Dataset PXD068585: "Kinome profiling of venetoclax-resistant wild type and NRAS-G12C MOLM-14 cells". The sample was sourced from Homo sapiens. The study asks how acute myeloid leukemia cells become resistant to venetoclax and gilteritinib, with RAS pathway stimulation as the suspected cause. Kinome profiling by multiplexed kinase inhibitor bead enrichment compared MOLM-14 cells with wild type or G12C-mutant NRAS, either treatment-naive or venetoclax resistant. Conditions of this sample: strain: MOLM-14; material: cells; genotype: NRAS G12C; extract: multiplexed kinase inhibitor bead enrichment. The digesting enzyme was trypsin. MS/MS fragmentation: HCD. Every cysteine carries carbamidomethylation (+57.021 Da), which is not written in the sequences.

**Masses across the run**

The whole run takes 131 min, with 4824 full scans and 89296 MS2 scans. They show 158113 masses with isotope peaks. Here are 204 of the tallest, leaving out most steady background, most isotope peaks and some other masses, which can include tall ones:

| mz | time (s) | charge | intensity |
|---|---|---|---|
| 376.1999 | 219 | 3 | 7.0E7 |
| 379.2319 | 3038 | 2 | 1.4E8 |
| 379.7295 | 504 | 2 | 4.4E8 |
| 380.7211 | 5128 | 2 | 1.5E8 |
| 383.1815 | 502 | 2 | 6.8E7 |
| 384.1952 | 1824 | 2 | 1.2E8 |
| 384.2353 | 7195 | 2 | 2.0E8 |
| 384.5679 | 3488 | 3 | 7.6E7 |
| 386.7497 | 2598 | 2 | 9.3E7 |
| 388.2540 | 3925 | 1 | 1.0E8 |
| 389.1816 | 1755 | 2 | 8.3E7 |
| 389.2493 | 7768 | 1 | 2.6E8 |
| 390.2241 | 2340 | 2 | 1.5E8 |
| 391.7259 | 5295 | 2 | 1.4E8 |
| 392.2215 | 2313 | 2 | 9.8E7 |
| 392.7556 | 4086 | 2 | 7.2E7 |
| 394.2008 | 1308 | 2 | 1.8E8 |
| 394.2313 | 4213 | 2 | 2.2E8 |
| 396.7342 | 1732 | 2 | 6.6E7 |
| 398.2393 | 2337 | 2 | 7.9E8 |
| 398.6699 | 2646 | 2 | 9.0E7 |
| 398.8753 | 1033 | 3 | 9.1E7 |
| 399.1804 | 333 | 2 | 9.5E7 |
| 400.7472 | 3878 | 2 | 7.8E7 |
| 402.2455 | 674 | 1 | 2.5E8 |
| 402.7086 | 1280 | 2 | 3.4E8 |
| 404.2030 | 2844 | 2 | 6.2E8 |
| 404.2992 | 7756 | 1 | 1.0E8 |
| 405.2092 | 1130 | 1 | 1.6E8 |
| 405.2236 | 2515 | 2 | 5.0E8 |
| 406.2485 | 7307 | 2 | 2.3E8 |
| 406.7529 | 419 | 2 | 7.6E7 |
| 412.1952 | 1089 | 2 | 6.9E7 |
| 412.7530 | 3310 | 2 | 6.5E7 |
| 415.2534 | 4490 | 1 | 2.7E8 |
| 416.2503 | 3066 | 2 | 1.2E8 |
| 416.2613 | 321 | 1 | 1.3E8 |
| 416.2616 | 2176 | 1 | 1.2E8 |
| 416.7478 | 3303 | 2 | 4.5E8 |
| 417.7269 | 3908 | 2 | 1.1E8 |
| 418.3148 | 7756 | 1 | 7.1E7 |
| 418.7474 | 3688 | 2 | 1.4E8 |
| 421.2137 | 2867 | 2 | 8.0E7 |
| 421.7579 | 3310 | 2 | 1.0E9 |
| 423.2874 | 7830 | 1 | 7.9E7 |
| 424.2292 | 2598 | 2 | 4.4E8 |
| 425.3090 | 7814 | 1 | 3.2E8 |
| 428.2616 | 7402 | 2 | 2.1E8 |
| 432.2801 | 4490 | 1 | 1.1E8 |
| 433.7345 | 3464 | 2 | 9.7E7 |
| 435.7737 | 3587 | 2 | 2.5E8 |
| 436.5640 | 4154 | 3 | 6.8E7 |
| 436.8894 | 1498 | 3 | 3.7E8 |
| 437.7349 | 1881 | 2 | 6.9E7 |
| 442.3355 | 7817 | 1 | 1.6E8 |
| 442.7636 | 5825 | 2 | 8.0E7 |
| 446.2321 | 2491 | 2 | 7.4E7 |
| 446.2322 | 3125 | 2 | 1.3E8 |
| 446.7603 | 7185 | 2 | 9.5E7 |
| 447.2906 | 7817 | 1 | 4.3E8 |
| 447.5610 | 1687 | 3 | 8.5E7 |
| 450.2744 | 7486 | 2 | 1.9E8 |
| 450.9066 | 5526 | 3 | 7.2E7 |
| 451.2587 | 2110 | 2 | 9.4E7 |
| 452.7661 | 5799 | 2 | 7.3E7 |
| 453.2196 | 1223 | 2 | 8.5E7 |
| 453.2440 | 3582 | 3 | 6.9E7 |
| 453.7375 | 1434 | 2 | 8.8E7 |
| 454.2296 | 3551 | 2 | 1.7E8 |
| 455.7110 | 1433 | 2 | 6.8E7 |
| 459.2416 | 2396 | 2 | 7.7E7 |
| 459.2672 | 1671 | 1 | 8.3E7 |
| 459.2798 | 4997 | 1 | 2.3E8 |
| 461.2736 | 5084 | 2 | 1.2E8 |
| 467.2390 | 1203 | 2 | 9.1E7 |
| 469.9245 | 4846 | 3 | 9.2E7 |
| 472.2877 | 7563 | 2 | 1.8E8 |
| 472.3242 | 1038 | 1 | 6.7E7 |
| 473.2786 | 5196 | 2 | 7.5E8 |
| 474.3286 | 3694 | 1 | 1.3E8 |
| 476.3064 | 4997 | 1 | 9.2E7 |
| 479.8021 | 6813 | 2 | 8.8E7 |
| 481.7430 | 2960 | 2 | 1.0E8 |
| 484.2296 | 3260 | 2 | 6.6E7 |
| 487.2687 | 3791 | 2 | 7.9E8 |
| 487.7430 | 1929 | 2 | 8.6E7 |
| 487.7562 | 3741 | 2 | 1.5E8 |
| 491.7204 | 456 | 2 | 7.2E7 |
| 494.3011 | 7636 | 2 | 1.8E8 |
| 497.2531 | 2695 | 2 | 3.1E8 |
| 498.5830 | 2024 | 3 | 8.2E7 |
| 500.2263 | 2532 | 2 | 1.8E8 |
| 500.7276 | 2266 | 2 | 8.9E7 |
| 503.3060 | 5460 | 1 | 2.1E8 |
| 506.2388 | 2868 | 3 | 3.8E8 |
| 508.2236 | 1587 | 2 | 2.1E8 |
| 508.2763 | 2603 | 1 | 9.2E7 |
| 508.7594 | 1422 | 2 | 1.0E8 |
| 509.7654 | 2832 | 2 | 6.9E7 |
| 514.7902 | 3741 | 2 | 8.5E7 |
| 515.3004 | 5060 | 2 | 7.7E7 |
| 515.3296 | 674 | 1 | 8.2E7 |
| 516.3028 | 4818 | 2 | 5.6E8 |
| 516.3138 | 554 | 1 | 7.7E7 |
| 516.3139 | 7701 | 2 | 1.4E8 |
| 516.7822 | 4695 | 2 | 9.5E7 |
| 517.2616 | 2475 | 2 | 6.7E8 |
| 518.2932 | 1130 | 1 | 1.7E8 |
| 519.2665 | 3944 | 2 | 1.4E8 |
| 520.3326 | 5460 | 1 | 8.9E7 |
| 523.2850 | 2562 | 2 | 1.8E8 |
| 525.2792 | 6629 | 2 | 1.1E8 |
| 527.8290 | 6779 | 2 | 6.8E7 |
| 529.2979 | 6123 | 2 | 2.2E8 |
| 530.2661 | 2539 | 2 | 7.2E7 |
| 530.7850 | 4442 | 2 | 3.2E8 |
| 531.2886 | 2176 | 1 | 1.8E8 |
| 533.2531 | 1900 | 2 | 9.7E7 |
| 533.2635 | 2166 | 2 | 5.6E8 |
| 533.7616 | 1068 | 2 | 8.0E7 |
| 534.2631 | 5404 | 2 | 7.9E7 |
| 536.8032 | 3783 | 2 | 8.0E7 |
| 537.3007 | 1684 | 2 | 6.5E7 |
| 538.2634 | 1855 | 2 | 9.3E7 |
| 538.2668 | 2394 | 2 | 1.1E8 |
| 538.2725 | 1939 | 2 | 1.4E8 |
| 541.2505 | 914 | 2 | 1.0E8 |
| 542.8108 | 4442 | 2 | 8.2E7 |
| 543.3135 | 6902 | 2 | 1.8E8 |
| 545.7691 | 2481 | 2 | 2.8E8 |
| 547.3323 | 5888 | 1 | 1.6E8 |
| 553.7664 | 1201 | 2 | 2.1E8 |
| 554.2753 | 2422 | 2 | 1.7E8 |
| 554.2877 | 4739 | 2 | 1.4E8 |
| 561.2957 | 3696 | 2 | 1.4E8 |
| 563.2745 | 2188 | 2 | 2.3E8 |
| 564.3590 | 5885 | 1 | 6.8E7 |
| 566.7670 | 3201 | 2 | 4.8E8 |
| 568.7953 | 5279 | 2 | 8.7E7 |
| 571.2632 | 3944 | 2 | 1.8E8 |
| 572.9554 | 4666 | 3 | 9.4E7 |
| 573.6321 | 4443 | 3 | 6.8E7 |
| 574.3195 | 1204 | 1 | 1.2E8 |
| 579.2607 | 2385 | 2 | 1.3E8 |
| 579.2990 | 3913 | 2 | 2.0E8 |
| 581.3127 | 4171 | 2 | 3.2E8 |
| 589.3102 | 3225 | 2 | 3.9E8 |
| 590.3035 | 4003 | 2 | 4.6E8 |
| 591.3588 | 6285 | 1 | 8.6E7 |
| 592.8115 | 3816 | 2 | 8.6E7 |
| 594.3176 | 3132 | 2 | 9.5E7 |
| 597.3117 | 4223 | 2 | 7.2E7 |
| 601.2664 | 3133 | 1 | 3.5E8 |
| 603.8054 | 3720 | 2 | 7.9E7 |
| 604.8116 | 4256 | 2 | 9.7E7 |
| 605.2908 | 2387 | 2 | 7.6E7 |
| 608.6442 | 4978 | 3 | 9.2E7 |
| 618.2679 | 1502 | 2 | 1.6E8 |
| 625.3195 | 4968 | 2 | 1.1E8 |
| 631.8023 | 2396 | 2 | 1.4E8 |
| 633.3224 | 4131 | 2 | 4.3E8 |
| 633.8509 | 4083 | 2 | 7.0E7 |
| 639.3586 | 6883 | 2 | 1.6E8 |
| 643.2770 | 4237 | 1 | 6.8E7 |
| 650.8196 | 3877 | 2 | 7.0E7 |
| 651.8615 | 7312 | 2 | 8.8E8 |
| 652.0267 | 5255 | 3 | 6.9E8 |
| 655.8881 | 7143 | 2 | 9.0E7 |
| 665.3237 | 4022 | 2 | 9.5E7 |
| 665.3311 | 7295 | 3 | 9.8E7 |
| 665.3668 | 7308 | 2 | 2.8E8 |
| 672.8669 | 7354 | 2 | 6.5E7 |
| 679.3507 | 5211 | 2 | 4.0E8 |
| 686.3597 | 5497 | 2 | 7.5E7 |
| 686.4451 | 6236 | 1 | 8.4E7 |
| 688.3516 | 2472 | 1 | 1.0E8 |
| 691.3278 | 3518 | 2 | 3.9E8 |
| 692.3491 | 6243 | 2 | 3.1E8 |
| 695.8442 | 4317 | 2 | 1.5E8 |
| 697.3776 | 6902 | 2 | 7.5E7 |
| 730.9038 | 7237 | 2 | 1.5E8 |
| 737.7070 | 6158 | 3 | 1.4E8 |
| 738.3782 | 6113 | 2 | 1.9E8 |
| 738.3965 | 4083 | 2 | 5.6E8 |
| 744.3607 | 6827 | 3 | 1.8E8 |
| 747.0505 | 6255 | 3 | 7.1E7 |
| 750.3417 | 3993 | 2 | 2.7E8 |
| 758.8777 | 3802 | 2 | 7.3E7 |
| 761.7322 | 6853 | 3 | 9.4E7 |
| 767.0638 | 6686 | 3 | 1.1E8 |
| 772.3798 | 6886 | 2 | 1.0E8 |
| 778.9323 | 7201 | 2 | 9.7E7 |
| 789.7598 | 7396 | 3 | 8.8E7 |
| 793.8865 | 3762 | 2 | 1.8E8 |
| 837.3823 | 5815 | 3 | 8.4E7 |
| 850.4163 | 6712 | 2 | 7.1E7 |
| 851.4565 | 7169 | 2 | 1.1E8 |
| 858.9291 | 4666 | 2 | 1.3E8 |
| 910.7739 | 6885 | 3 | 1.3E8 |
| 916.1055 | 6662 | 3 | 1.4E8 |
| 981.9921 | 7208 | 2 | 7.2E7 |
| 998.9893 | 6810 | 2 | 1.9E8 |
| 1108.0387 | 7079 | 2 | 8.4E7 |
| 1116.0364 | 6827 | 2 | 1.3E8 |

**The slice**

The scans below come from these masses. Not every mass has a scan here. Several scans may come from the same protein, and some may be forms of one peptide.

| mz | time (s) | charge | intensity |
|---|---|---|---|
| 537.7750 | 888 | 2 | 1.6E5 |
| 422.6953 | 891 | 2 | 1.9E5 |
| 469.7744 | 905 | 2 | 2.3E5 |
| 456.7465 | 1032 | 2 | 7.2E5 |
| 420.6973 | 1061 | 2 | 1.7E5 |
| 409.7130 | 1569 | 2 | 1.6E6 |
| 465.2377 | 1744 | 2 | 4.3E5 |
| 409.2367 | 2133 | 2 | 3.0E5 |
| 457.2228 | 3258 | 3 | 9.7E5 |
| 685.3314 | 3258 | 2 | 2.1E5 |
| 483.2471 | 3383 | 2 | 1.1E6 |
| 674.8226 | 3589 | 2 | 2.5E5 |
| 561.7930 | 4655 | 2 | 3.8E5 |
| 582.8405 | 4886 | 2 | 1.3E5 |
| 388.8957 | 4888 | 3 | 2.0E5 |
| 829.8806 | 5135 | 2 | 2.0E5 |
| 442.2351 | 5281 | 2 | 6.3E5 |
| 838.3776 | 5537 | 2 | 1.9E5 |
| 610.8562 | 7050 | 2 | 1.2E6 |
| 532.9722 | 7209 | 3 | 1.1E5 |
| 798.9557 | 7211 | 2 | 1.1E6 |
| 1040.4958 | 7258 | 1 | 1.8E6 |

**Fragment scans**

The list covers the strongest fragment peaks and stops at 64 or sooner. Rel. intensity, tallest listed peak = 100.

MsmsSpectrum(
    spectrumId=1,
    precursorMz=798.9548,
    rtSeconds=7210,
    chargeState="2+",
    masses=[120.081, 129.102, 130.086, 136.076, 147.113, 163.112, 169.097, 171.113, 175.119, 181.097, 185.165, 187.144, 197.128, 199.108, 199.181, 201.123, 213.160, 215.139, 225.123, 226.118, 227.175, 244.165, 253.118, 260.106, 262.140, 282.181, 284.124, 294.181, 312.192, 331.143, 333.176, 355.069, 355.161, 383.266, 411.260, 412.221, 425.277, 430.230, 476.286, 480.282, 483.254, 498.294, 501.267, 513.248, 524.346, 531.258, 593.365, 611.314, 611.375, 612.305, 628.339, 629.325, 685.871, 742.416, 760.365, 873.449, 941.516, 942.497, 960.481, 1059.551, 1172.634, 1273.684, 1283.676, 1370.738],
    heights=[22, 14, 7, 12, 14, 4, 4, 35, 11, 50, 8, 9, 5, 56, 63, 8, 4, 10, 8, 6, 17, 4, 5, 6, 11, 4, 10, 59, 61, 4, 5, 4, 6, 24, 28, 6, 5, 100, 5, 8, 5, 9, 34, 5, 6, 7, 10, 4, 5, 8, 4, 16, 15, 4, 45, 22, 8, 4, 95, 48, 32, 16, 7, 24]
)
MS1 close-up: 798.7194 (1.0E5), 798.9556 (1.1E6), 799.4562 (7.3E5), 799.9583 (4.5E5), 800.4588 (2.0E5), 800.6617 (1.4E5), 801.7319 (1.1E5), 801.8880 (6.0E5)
Explained peaks: 129.102 [y1-H2O] | 130.086 [y1-NH3] | 147.113 [y1] | 169.097 [AP internal] | 171.113 [PT-CO internal] | 181.097 [PT-H2O internal] | 185.165 [LV-CO internal] | 187.144 [TL-CO internal] | 197.128 [TL-H2O internal] | 199.108 [PT internal] | 199.181 [a2] | 201.123 [SI internal] | 213.160 [LV internal] | 215.139 [TL internal] | 227.175 [b2] | 260.106 [MQ internal] | 262.140 [y2] | 284.124 [PAD internal] | 294.181 [IPT-H2O internal] | 312.192 [IPT internal] | 331.143 [MQA internal] | 333.176 [y3] | 355.161 [APAD internal] | 411.260 [PTLV internal] | 412.221 [y4-H2O] | 425.277 [b4] | 430.230 [y4] | 483.254 [y5-H2O] | 498.294 [PTLVS internal] | 501.267 [y5] | 611.314 [y6-H2O] | 611.375 [PTLVSI internal] | 612.305 [y6-NH3] | 628.339 [y12-H2O 2+] | 629.325 [y6] | 685.871 [y13 2+] | 742.416 [y14 2+] | 760.365 [y7] | 873.449 [y8] | 960.481 [y9] | 1059.551 [y10] | 1172.634 [y11] | 1273.684 [y12] | 1370.738 [y13]
Rank 1: LIPTLVSIMQAPADK
Confidence in the match: 0.99

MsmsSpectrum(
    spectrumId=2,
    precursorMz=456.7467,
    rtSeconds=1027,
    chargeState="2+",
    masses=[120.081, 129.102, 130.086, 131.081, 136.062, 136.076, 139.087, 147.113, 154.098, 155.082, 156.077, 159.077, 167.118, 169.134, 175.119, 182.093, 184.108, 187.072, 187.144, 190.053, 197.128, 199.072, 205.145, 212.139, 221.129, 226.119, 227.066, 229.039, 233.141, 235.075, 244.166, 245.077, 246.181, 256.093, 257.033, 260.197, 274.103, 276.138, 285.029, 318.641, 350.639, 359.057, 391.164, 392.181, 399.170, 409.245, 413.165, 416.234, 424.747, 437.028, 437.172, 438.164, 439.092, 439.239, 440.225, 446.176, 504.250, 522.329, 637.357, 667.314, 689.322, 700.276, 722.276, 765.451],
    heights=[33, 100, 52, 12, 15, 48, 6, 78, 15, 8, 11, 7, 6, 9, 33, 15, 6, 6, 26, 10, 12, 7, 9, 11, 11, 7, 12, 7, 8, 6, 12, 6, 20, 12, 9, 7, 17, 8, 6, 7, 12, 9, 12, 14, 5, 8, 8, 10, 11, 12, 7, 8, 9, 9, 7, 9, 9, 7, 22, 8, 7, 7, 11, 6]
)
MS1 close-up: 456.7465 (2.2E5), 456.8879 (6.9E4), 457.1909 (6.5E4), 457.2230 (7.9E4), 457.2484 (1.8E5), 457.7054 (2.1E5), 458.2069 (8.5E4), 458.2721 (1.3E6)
Explained peaks: 129.102 [y1-H2O] | 130.086 [y1-NH3] | 136.076 [imm. Y] | 147.113 [y1] | 212.139 [b2-CH4SO] | 260.197 [y2] | 276.138 [b2] | 318.641 [b5-NH3 2+] | 391.164 [b3] | 424.747 [prec-CH4SO 2+] | 522.329 [y4] | 637.357 [y5] | 765.451 [y6]
Rank 1: M[+15.9949]KDVYLK
Confidence in the match: 0.98

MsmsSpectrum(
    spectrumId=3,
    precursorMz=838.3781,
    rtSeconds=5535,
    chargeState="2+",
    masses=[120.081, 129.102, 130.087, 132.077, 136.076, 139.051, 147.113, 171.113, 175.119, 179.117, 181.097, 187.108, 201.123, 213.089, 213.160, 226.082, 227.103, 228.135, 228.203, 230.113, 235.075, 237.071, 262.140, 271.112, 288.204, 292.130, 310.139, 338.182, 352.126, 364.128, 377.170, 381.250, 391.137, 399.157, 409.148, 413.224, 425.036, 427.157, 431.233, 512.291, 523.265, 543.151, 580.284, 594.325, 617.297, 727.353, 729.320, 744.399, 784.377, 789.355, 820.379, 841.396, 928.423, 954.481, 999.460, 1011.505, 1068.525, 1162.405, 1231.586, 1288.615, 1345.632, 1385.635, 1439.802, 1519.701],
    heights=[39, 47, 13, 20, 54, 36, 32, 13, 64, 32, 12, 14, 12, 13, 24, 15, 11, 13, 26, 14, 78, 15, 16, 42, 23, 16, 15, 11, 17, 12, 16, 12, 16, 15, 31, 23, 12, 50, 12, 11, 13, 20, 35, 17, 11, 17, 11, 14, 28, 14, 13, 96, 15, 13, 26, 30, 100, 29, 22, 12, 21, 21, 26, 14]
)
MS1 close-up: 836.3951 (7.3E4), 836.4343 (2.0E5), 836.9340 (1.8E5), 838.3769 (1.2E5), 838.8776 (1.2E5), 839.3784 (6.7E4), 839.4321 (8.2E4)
Explained peaks: no ion series assigned
Rank 1: no confident match

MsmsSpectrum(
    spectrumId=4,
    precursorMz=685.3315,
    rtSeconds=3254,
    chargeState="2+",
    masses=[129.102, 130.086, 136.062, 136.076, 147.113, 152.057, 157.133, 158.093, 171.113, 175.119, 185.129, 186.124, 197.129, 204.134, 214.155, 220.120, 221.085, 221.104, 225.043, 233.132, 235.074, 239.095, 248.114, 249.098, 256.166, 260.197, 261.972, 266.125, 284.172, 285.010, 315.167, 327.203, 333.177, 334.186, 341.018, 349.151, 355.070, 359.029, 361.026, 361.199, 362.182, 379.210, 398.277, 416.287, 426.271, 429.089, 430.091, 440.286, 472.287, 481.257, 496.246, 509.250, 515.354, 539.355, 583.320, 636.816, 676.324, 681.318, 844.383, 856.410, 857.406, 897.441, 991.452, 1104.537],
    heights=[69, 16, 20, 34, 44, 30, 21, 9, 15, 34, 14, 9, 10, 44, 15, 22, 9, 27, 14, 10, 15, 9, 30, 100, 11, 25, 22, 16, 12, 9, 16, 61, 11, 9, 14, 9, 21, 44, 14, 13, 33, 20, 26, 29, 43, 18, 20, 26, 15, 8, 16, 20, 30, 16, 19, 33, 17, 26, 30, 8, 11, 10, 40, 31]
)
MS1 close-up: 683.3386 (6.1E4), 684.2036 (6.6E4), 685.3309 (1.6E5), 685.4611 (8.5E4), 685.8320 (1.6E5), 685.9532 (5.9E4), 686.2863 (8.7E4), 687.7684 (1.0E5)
Explained peaks: 129.102 [y1-H2O] | 130.086 [y1-NH3] | 136.076 [imm. Y] | 147.113 [y1] | 186.124 [y2-H2O] | 204.134 [y2] | 248.114 [b2-H2O] | 249.098 [b2-NH3] | 266.125 [b2] | 315.167 [y3-H2O] | 333.177 [y3] | 349.151 [YGQ internal] | 361.199 [b3-H2O] | 362.182 [b3-NH3] | 379.210 [b3] | 496.246 [y4] | 509.250 [b4-NH3] | 676.324 [prec-H2O 2+] | 681.318 [y6] | 844.383 [y7] | 856.410 [b7-H2O] | 991.452 [y8] | 1104.537 [y9]
Rank 1: QHLFYGQYEGK
Confidence in the match: 0.99

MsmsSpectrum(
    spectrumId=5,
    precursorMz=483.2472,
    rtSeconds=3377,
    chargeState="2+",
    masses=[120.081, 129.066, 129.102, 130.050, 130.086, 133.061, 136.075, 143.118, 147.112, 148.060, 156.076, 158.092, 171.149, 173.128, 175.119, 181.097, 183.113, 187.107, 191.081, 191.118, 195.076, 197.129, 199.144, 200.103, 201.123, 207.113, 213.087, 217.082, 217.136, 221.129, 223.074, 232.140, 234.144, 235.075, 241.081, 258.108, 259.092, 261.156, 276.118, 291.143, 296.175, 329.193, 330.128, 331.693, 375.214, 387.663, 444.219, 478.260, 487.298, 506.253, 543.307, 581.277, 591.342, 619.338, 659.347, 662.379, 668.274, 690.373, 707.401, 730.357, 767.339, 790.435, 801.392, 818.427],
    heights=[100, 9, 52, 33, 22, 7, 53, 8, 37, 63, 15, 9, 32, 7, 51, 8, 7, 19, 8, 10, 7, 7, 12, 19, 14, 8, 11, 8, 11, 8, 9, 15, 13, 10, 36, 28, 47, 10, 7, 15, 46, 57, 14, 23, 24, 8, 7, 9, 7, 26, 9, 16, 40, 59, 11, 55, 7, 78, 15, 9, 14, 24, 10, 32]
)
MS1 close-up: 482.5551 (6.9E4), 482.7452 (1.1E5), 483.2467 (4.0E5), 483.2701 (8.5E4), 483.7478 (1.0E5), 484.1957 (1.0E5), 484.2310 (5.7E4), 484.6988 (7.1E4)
Explained peaks: 120.081 [imm. F] | 130.050 [y1-H2O] | 148.060 [y1] | 191.118 [a2] | 258.108 [y2-H2O] | 259.092 [y2-NH3] | 276.118 [y2] | 330.128 [y3-NH3] | 375.214 [b3] | 478.260 [a4] | 506.253 [b4] | 591.342 [a5] | 619.338 [b5] | 662.379 [a6] | 690.373 [b6] | 730.357 [y6-NH3] | 790.435 [a7] | 818.427 [b7]
Rank 1: FARMLAQE
Confidence in the match: 0.98

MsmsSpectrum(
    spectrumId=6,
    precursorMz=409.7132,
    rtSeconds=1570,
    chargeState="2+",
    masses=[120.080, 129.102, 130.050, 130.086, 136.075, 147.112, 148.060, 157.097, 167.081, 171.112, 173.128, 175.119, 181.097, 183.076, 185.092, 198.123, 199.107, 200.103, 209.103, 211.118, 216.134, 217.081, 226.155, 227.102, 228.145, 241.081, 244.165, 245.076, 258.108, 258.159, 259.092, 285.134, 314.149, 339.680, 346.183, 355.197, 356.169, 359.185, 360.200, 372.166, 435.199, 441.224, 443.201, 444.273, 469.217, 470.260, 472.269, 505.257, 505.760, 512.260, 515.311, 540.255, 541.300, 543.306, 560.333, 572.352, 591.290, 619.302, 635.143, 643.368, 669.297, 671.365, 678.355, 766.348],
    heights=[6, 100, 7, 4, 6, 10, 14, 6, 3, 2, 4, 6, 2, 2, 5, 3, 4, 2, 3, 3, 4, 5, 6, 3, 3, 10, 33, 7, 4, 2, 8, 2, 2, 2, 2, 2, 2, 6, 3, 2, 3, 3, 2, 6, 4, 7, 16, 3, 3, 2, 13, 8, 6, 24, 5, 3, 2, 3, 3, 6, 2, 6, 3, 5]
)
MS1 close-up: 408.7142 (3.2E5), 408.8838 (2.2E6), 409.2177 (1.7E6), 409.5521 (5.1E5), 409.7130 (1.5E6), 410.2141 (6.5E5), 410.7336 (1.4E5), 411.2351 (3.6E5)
Compared with scan 5, the neutral mass is about 147.07 Da lighter. The peaks in common include that scan's y1. Moved by the same mass: that scan's b3 to 228.145 (b2 here), b4 to 359.185 (b3 here), b5 to 472.269 (b4 here), b6 to 543.306 (b5 here), b7 to 671.365 (b6 here).
Explained peaks: 130.050 [y1-H2O] | 148.060 [y1] | 211.118 [b2-NH3] | 228.145 [b2] | 258.108 [y2-H2O] | 259.092 [y2-NH3] | 359.185 [b3] | 444.273 [a4] | 472.269 [b4] | 515.311 [a5] | 543.306 [b5] | 643.368 [a6] | 671.365 [b6]
Rank 1: ARMLAQE
Confidence in the match: 0.95

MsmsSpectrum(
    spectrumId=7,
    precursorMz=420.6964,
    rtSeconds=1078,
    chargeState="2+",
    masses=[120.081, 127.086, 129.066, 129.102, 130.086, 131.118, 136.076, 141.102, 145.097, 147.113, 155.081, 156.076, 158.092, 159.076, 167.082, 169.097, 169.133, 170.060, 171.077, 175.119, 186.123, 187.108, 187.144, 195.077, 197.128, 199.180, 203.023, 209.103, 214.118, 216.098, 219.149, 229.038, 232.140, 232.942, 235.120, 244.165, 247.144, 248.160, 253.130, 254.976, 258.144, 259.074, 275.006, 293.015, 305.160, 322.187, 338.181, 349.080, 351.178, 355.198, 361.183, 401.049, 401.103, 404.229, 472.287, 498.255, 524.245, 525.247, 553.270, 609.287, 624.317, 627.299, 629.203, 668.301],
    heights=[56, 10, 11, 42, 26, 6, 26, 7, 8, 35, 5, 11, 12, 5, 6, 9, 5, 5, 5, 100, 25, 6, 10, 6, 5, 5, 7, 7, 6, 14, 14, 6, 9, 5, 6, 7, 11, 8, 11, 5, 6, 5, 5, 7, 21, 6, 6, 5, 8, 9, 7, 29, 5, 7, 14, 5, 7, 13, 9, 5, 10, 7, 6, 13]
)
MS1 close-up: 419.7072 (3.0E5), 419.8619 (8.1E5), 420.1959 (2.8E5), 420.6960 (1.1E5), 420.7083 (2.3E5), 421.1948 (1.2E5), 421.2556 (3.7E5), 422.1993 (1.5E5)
Explained peaks: 120.081 [imm. F] | 145.097 [a2] | 155.081 [b2-H2O] | 158.092 [y1-NH3] | 175.119 [y1] | 232.140 [y2] | 553.270 [y5] | 668.301 [y6]
Rank 1: ATDSFSGR
Confidence in the match: 0.95

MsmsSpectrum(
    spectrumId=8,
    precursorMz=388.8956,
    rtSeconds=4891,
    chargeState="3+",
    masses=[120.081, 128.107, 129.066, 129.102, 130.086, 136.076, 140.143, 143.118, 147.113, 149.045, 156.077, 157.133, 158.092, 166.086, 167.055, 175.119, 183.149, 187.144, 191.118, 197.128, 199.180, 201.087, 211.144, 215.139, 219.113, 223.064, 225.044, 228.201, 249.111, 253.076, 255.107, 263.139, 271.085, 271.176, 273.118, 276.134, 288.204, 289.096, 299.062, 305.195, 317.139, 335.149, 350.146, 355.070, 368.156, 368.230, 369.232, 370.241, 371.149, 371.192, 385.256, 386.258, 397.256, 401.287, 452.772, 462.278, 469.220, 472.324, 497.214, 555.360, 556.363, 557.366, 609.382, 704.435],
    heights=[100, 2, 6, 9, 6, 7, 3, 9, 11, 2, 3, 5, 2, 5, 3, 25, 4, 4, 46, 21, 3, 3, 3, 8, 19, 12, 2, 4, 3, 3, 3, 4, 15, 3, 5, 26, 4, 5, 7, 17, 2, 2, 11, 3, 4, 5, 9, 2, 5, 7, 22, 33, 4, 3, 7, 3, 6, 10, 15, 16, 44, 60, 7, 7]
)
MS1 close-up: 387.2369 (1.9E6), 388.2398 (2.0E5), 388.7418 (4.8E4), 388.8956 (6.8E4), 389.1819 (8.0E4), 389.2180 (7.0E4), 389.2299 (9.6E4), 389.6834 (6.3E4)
Explained peaks: 158.092 [y1-NH3] | 175.119 [y1] | 215.139 [a2] | 271.176 [y2-NH3] | 288.204 [y2] | 305.195 [y5 2+] | 397.256 [y7 2+] | 401.287 [y3] | 452.772 [y8-H2O 2+] | 472.324 [y4] | 609.382 [y5]
Rank 1: EIEAIHAILR
Confidence in the match: 0.90

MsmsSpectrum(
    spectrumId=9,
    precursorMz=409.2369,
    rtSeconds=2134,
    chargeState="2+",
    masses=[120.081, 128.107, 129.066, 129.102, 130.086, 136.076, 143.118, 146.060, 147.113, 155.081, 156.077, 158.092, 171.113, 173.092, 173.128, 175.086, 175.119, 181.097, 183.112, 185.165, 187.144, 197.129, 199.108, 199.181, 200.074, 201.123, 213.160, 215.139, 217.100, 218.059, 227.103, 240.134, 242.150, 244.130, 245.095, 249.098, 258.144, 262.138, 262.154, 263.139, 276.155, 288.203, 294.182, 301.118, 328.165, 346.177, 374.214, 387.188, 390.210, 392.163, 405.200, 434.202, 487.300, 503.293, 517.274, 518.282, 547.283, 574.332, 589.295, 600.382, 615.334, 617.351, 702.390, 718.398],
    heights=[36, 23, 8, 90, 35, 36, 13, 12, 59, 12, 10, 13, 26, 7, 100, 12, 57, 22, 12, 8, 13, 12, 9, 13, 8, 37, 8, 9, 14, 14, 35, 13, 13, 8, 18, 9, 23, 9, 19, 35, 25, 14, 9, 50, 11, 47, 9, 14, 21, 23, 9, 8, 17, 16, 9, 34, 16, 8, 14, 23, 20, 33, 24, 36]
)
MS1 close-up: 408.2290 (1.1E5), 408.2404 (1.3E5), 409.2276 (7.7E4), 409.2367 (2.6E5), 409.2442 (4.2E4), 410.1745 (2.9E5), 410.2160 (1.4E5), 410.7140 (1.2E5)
Explained peaks: 129.102 [y1-H2O] | 130.086 [y1-NH3] | 147.113 [y1] | 173.128 [a2] | 183.112 [b2-H2O] | 201.123 [b2] | 258.144 [y2-H2O] | 276.155 [y2] | 387.188 [y3-H2O] | 405.200 [y3] | 518.282 [y4] | 617.351 [y5] | 718.398 [y6]
Rank 1: VTVLEEK
Confidence in the match: 0.99

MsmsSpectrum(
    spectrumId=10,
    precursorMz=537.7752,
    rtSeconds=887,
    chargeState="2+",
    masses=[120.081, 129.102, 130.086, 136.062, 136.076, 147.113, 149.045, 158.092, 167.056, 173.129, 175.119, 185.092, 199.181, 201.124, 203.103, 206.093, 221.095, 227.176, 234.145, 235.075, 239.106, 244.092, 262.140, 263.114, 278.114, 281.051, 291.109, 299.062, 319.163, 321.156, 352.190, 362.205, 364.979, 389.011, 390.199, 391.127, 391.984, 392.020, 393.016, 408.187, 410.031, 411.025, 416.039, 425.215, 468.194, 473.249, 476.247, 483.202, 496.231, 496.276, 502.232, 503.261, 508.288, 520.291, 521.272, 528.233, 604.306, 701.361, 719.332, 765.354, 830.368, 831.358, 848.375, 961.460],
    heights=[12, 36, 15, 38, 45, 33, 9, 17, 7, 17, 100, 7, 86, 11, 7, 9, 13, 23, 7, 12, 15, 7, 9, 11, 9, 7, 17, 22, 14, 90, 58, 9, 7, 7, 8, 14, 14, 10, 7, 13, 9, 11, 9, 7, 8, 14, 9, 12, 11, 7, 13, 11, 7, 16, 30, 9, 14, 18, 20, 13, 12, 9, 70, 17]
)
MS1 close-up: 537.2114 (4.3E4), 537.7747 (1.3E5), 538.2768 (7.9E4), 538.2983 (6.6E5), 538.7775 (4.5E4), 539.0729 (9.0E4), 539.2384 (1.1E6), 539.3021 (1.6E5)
Explained peaks: 129.102 [y1-H2O] | 130.086 [y1-NH3] | 147.113 [y1] | 199.181 [a2] | 227.176 [b2] | 234.145 [y2] | 362.205 [y3] | 476.247 [y4] | 604.306 [y5] | 719.332 [y6] | 830.368 [y7-H2O] | 848.375 [y7] | 961.460 [y8]
Rank 1: IIEDQNQSK
Confidence in the match: 0.99

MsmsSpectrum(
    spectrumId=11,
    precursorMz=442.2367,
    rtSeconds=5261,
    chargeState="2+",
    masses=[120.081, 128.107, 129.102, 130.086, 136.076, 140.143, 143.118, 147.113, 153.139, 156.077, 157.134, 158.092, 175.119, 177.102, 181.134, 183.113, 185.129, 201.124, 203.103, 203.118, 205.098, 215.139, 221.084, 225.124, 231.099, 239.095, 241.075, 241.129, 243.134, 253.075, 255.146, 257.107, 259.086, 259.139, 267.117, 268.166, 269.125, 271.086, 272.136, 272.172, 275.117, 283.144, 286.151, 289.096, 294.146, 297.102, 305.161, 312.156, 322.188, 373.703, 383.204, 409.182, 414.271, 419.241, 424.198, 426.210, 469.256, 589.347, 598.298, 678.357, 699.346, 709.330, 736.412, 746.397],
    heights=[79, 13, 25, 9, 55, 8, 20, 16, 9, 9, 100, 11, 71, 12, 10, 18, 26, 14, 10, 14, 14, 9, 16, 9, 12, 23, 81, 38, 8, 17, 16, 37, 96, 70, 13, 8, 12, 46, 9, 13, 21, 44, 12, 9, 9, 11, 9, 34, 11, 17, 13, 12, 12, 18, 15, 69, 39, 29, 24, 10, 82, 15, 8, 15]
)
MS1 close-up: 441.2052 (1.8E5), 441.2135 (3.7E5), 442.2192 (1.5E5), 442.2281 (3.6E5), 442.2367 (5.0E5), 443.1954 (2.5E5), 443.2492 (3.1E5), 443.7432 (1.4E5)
Explained peaks: 120.081 [imm. F] | 157.134 [a2] | 158.092 [y1-NH3] | 175.119 [y1] | 185.129 [b2] | 268.166 [b3-H2O] | 305.161 [y2-NH3] | 322.188 [y2] | 469.256 [y3] | 598.298 [y4] | 699.346 [y5]
Rank 1: ALTEFFR
Confidence in the match: 0.99

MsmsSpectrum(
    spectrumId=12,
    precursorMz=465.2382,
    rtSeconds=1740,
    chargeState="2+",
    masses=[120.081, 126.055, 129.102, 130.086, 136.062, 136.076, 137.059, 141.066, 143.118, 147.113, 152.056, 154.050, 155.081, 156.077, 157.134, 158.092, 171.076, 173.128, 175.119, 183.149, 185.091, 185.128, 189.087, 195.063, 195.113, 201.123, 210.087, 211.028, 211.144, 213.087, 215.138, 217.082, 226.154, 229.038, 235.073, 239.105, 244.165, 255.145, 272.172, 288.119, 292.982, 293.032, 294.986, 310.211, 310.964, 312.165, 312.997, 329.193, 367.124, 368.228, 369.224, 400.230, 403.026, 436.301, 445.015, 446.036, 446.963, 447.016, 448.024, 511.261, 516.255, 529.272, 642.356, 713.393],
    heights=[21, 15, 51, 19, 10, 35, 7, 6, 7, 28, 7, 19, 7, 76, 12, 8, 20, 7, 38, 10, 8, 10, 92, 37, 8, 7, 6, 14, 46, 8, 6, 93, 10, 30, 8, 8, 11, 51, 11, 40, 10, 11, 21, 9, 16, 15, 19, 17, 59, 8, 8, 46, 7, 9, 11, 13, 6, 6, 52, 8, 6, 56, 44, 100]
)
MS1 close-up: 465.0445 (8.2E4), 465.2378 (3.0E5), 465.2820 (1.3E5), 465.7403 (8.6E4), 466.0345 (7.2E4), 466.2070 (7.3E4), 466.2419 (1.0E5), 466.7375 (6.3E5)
Explained peaks: 155.081 [GP internal] | 157.134 [AL-CO internal] | 158.092 [y1-NH3] | 175.119 [y1] | 185.128 [AL internal] | 189.087 [a2] | 217.082 [b2] | 255.145 [y2-NH3] | 272.172 [y2] | 288.119 [b3] | 312.165 [y3-NH3] | 329.193 [y3] | 400.230 [y4] | 511.261 [y5-H2O] | 529.272 [y5] | 642.356 [y6] | 713.393 [y7]
Rank 1: SEALEAGPR
Confidence in the match: 0.99

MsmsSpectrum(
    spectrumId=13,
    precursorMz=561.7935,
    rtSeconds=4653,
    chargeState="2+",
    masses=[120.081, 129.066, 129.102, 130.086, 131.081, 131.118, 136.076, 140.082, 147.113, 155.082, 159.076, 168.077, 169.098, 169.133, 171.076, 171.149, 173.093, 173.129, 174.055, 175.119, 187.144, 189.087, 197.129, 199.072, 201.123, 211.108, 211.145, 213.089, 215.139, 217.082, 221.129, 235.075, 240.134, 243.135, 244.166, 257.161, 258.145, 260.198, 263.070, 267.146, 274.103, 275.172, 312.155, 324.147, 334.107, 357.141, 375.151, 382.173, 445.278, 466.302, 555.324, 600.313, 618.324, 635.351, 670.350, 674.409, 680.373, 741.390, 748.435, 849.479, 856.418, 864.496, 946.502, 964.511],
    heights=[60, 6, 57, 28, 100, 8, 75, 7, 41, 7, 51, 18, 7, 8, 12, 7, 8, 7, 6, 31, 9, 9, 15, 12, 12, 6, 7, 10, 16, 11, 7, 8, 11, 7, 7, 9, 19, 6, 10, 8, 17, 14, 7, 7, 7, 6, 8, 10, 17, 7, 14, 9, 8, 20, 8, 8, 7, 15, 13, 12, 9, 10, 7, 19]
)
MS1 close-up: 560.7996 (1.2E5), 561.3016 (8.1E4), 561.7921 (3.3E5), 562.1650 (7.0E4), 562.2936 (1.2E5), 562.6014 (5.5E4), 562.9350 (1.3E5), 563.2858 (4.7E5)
Explained peaks: 129.102 [y1-H2O] | 130.086 [y1-NH3] | 131.081 [a2] | 147.113 [y1] | 159.076 [b2] | 257.161 [y2-H2O] | 258.145 [y2-NH3] | 274.103 [b3] | 275.172 [y2] | 357.141 [b4-H2O] | 375.151 [b4] | 445.278 [y4] | 618.324 [y5-NH3] | 635.351 [y5] | 748.435 [y6] | 849.479 [y7] | 946.502 [y8-H2O] | 964.511 [y8]
Rank 1: SADTLW[+3.9949]GIQK
Confidence in the match: 0.90

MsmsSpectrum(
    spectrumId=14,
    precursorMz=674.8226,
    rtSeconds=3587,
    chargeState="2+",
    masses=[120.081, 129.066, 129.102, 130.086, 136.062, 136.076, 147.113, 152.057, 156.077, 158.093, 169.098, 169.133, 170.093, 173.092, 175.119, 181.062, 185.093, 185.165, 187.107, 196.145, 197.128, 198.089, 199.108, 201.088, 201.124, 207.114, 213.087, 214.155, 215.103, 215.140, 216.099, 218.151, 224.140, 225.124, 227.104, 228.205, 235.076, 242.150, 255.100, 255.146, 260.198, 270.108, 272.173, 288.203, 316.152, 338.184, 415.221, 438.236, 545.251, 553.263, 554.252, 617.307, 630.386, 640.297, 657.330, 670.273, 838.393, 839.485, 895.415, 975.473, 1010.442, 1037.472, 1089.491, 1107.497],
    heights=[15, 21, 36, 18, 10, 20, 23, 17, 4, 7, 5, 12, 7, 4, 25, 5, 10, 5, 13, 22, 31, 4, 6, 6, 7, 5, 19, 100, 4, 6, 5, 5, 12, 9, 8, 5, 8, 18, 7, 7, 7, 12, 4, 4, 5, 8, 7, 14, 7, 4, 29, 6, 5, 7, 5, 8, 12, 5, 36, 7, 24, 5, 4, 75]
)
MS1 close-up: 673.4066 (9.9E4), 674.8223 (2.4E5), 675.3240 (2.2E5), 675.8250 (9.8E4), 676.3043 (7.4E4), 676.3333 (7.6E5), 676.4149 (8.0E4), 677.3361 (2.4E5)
Explained peaks: 120.081 [imm. F] | 129.102 [y1-H2O] | 130.086 [y1-NH3] | 147.113 [y1] | 185.093 [PD-CO internal] | 199.108 [PT internal] | 213.087 [PD internal] | 214.155 [a2] | 224.140 [b2-H2O] | 225.124 [b2-NH3] | 242.150 [b2] | 270.108 [PDG internal] | 438.236 [y4] | 545.251 [y11-H2O 2+] | 553.263 [y5] | 554.252 [y11 2+] | 640.297 [y6] | 838.393 [y8] | 895.415 [y9] | 1010.442 [y10] | 1089.491 [y11-H2O] | 1107.497 [y11]
Rank 1: QIPDGPTSDSGFK
Confidence in the match: 0.99

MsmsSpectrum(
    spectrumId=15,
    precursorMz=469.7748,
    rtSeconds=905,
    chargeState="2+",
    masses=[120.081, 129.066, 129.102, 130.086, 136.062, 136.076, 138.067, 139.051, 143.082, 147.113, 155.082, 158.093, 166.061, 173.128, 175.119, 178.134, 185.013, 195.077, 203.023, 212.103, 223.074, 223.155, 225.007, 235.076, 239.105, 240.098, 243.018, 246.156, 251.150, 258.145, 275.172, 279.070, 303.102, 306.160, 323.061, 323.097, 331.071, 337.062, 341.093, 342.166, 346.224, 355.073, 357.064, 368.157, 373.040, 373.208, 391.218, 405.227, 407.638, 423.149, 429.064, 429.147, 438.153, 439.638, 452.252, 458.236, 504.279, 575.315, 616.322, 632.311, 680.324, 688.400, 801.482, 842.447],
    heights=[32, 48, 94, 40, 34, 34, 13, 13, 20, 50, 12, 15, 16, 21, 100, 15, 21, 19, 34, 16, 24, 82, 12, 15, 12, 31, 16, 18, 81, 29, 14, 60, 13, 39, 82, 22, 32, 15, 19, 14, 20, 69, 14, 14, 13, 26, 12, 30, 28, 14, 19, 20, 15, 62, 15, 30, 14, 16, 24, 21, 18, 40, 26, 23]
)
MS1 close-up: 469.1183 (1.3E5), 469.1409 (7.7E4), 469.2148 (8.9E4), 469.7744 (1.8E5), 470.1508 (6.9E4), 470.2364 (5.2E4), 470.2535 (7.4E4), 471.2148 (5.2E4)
Explained peaks: 129.102 [y1-H2O] | 130.086 [y1-NH3] | 147.113 [y1] | 223.155 [a2] | 251.150 [b2] | 258.145 [y2-NH3] | 275.172 [y2] | 346.224 [b3-H2O] | 504.279 [y4] | 575.315 [y5] | 688.400 [y6] | 801.482 [y7]
Rank 1: HLLATQQK
Confidence in the match: 0.99

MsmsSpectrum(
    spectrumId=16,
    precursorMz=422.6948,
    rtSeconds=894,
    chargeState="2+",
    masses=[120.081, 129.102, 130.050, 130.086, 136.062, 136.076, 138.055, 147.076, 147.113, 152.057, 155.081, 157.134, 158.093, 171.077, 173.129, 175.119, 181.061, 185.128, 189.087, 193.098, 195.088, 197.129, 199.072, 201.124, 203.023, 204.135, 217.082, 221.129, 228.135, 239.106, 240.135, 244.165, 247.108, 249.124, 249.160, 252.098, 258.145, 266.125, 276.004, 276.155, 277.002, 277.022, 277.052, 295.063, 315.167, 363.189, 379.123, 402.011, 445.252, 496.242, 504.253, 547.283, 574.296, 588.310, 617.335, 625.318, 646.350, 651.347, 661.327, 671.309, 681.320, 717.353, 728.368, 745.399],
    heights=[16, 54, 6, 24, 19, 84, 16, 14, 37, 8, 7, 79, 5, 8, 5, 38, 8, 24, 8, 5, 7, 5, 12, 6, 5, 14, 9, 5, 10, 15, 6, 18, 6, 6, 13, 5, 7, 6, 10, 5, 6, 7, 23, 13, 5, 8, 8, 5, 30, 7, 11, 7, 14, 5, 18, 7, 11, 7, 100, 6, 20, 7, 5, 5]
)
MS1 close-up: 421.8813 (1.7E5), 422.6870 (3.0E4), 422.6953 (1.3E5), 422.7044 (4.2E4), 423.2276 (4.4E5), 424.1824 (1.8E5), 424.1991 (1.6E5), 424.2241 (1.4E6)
Compared with scan 4, the neutral mass is about 525.27 Da lighter. Recurring here: scan 4's y1, y2, y4 and y6.
Explained peaks: 129.102 [y1-H2O] | 130.086 [y1-NH3] | 136.076 [imm. Y] | 147.113 [y1] | 193.098 [a2] | 204.135 [y2] | 315.167 [y3-H2O] | 496.242 [y4] | 681.320 [y6]
Rank 1: YGQYEGK
Confidence in the match: 0.75

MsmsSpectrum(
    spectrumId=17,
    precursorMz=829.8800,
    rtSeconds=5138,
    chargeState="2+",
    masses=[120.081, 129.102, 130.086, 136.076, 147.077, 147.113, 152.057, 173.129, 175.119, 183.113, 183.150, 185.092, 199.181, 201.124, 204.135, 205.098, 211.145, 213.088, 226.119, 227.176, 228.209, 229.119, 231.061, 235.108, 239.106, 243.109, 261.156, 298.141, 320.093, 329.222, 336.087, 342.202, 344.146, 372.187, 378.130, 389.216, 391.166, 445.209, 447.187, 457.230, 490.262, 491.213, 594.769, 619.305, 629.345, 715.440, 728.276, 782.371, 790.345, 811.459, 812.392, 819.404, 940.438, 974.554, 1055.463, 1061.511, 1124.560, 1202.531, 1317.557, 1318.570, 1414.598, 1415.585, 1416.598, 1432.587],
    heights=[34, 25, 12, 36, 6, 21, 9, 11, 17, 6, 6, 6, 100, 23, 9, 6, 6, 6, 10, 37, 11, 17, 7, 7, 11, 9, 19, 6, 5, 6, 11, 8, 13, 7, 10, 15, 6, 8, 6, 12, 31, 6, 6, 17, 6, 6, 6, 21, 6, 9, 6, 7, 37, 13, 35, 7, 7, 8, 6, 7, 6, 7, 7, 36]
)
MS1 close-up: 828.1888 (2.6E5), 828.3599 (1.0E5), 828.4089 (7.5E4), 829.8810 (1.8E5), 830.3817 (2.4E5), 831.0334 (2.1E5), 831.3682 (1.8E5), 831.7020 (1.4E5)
Explained peaks: 120.081 [imm. F] | 129.102 [y1-H2O] | 130.086 [y1-NH3] | 136.076 [imm. Y] | 147.113 [y1] | 199.181 [a2] | 201.124 [LD-CO internal] | 204.135 [y2] | 227.176 [b2] | 229.119 [LD internal] | 231.061 [DD internal] | 243.109 [QGG internal] | 261.156 [y3] | 342.202 [b3] | 344.146 [LDD internal] | 372.187 [y4-NH3] | 378.130 [DDF internal] | 389.216 [y4] | 457.230 [b4] | 490.262 [y5] | 491.213 [LDDF internal] | 619.305 [y6] | 782.371 [y7] | 940.438 [y9] | 1055.463 [y10] | 1202.531 [y11] | 1317.557 [y12] | 1318.570 [y12 iso1] | 1432.587 [y13]
Rank 1: LLDDFDGTYETQGGK
Confidence in the match: 0.99

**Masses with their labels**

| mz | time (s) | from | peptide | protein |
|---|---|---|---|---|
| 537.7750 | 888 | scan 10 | IIEDQNQSK | TRIP11 |
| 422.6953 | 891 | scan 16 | YGQYEGK (uncertain) | IPO9, if the peptide is right |
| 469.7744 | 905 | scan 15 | HLLATQQK | SCLT1 |
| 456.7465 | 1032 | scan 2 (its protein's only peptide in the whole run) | M[+15.9949]KDVYLK | FNBP1 (rests on one peptide) |
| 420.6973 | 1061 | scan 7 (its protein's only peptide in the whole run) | ATDSFSGR | MKNK2 (rests on one peptide) |
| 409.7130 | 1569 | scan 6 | ARMLAQE | CALML5, a contaminant |
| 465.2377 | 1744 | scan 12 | SEALEAGPR | ABHD15 |
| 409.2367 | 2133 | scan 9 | VTVLEEK | TRIP11 |
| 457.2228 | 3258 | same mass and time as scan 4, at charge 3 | QHLFYGQYEGK | IPO9 |
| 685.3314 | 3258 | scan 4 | QHLFYGQYEGK | IPO9 |
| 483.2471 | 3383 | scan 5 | FARMLAQE | CALML5, a contaminant |
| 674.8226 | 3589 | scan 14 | QIPDGPTSDSGFK | IPO9 |
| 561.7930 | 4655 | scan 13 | SADTLW[+3.9949]GIQK | LDHA |
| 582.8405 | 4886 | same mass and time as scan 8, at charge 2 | EIEAIHAILR | TRIP11 |
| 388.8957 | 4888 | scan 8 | EIEAIHAILR | TRIP11 |
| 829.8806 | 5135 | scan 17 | LLDDFDGTYETQGGK | EPHA1 |
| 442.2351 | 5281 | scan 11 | ALTEFFR | ABHD15 |
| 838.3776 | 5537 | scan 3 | unknown | - |
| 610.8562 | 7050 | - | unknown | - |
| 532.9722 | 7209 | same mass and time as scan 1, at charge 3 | LIPTLVSIMQAPADK | IPO9 |
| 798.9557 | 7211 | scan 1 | LIPTLVSIMQAPADK | IPO9 |
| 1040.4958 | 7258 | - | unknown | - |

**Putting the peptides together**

- Scans 1, 4 and 14: 3 peptides of Importin-9 (IPO9, Q96P70). These scans cover residues 253-265, 647-661 and 847-857 of its 1041 residues. Scan 16 may belong here too.
- Scans 5 and 6: 2 peptides of Calmodulin-like protein 5 (CALML5, Q9NZT1), a common contaminant. These scans cover residues 139-146 of its 146 residues.
- Scans 8, 9 and 10: 3 peptides of Thyroid receptor-interacting protein 11 (TRIP11, Q15643). These scans cover residues 56-65, 918-926 and 1613-1619 of its 1979 residues.
- Scans 11 and 12: 2 peptides of Protein ABHD15 (ABHD15, Q6UXT9). These scans cover residues 90-98 and 414-420 of its 468 residues.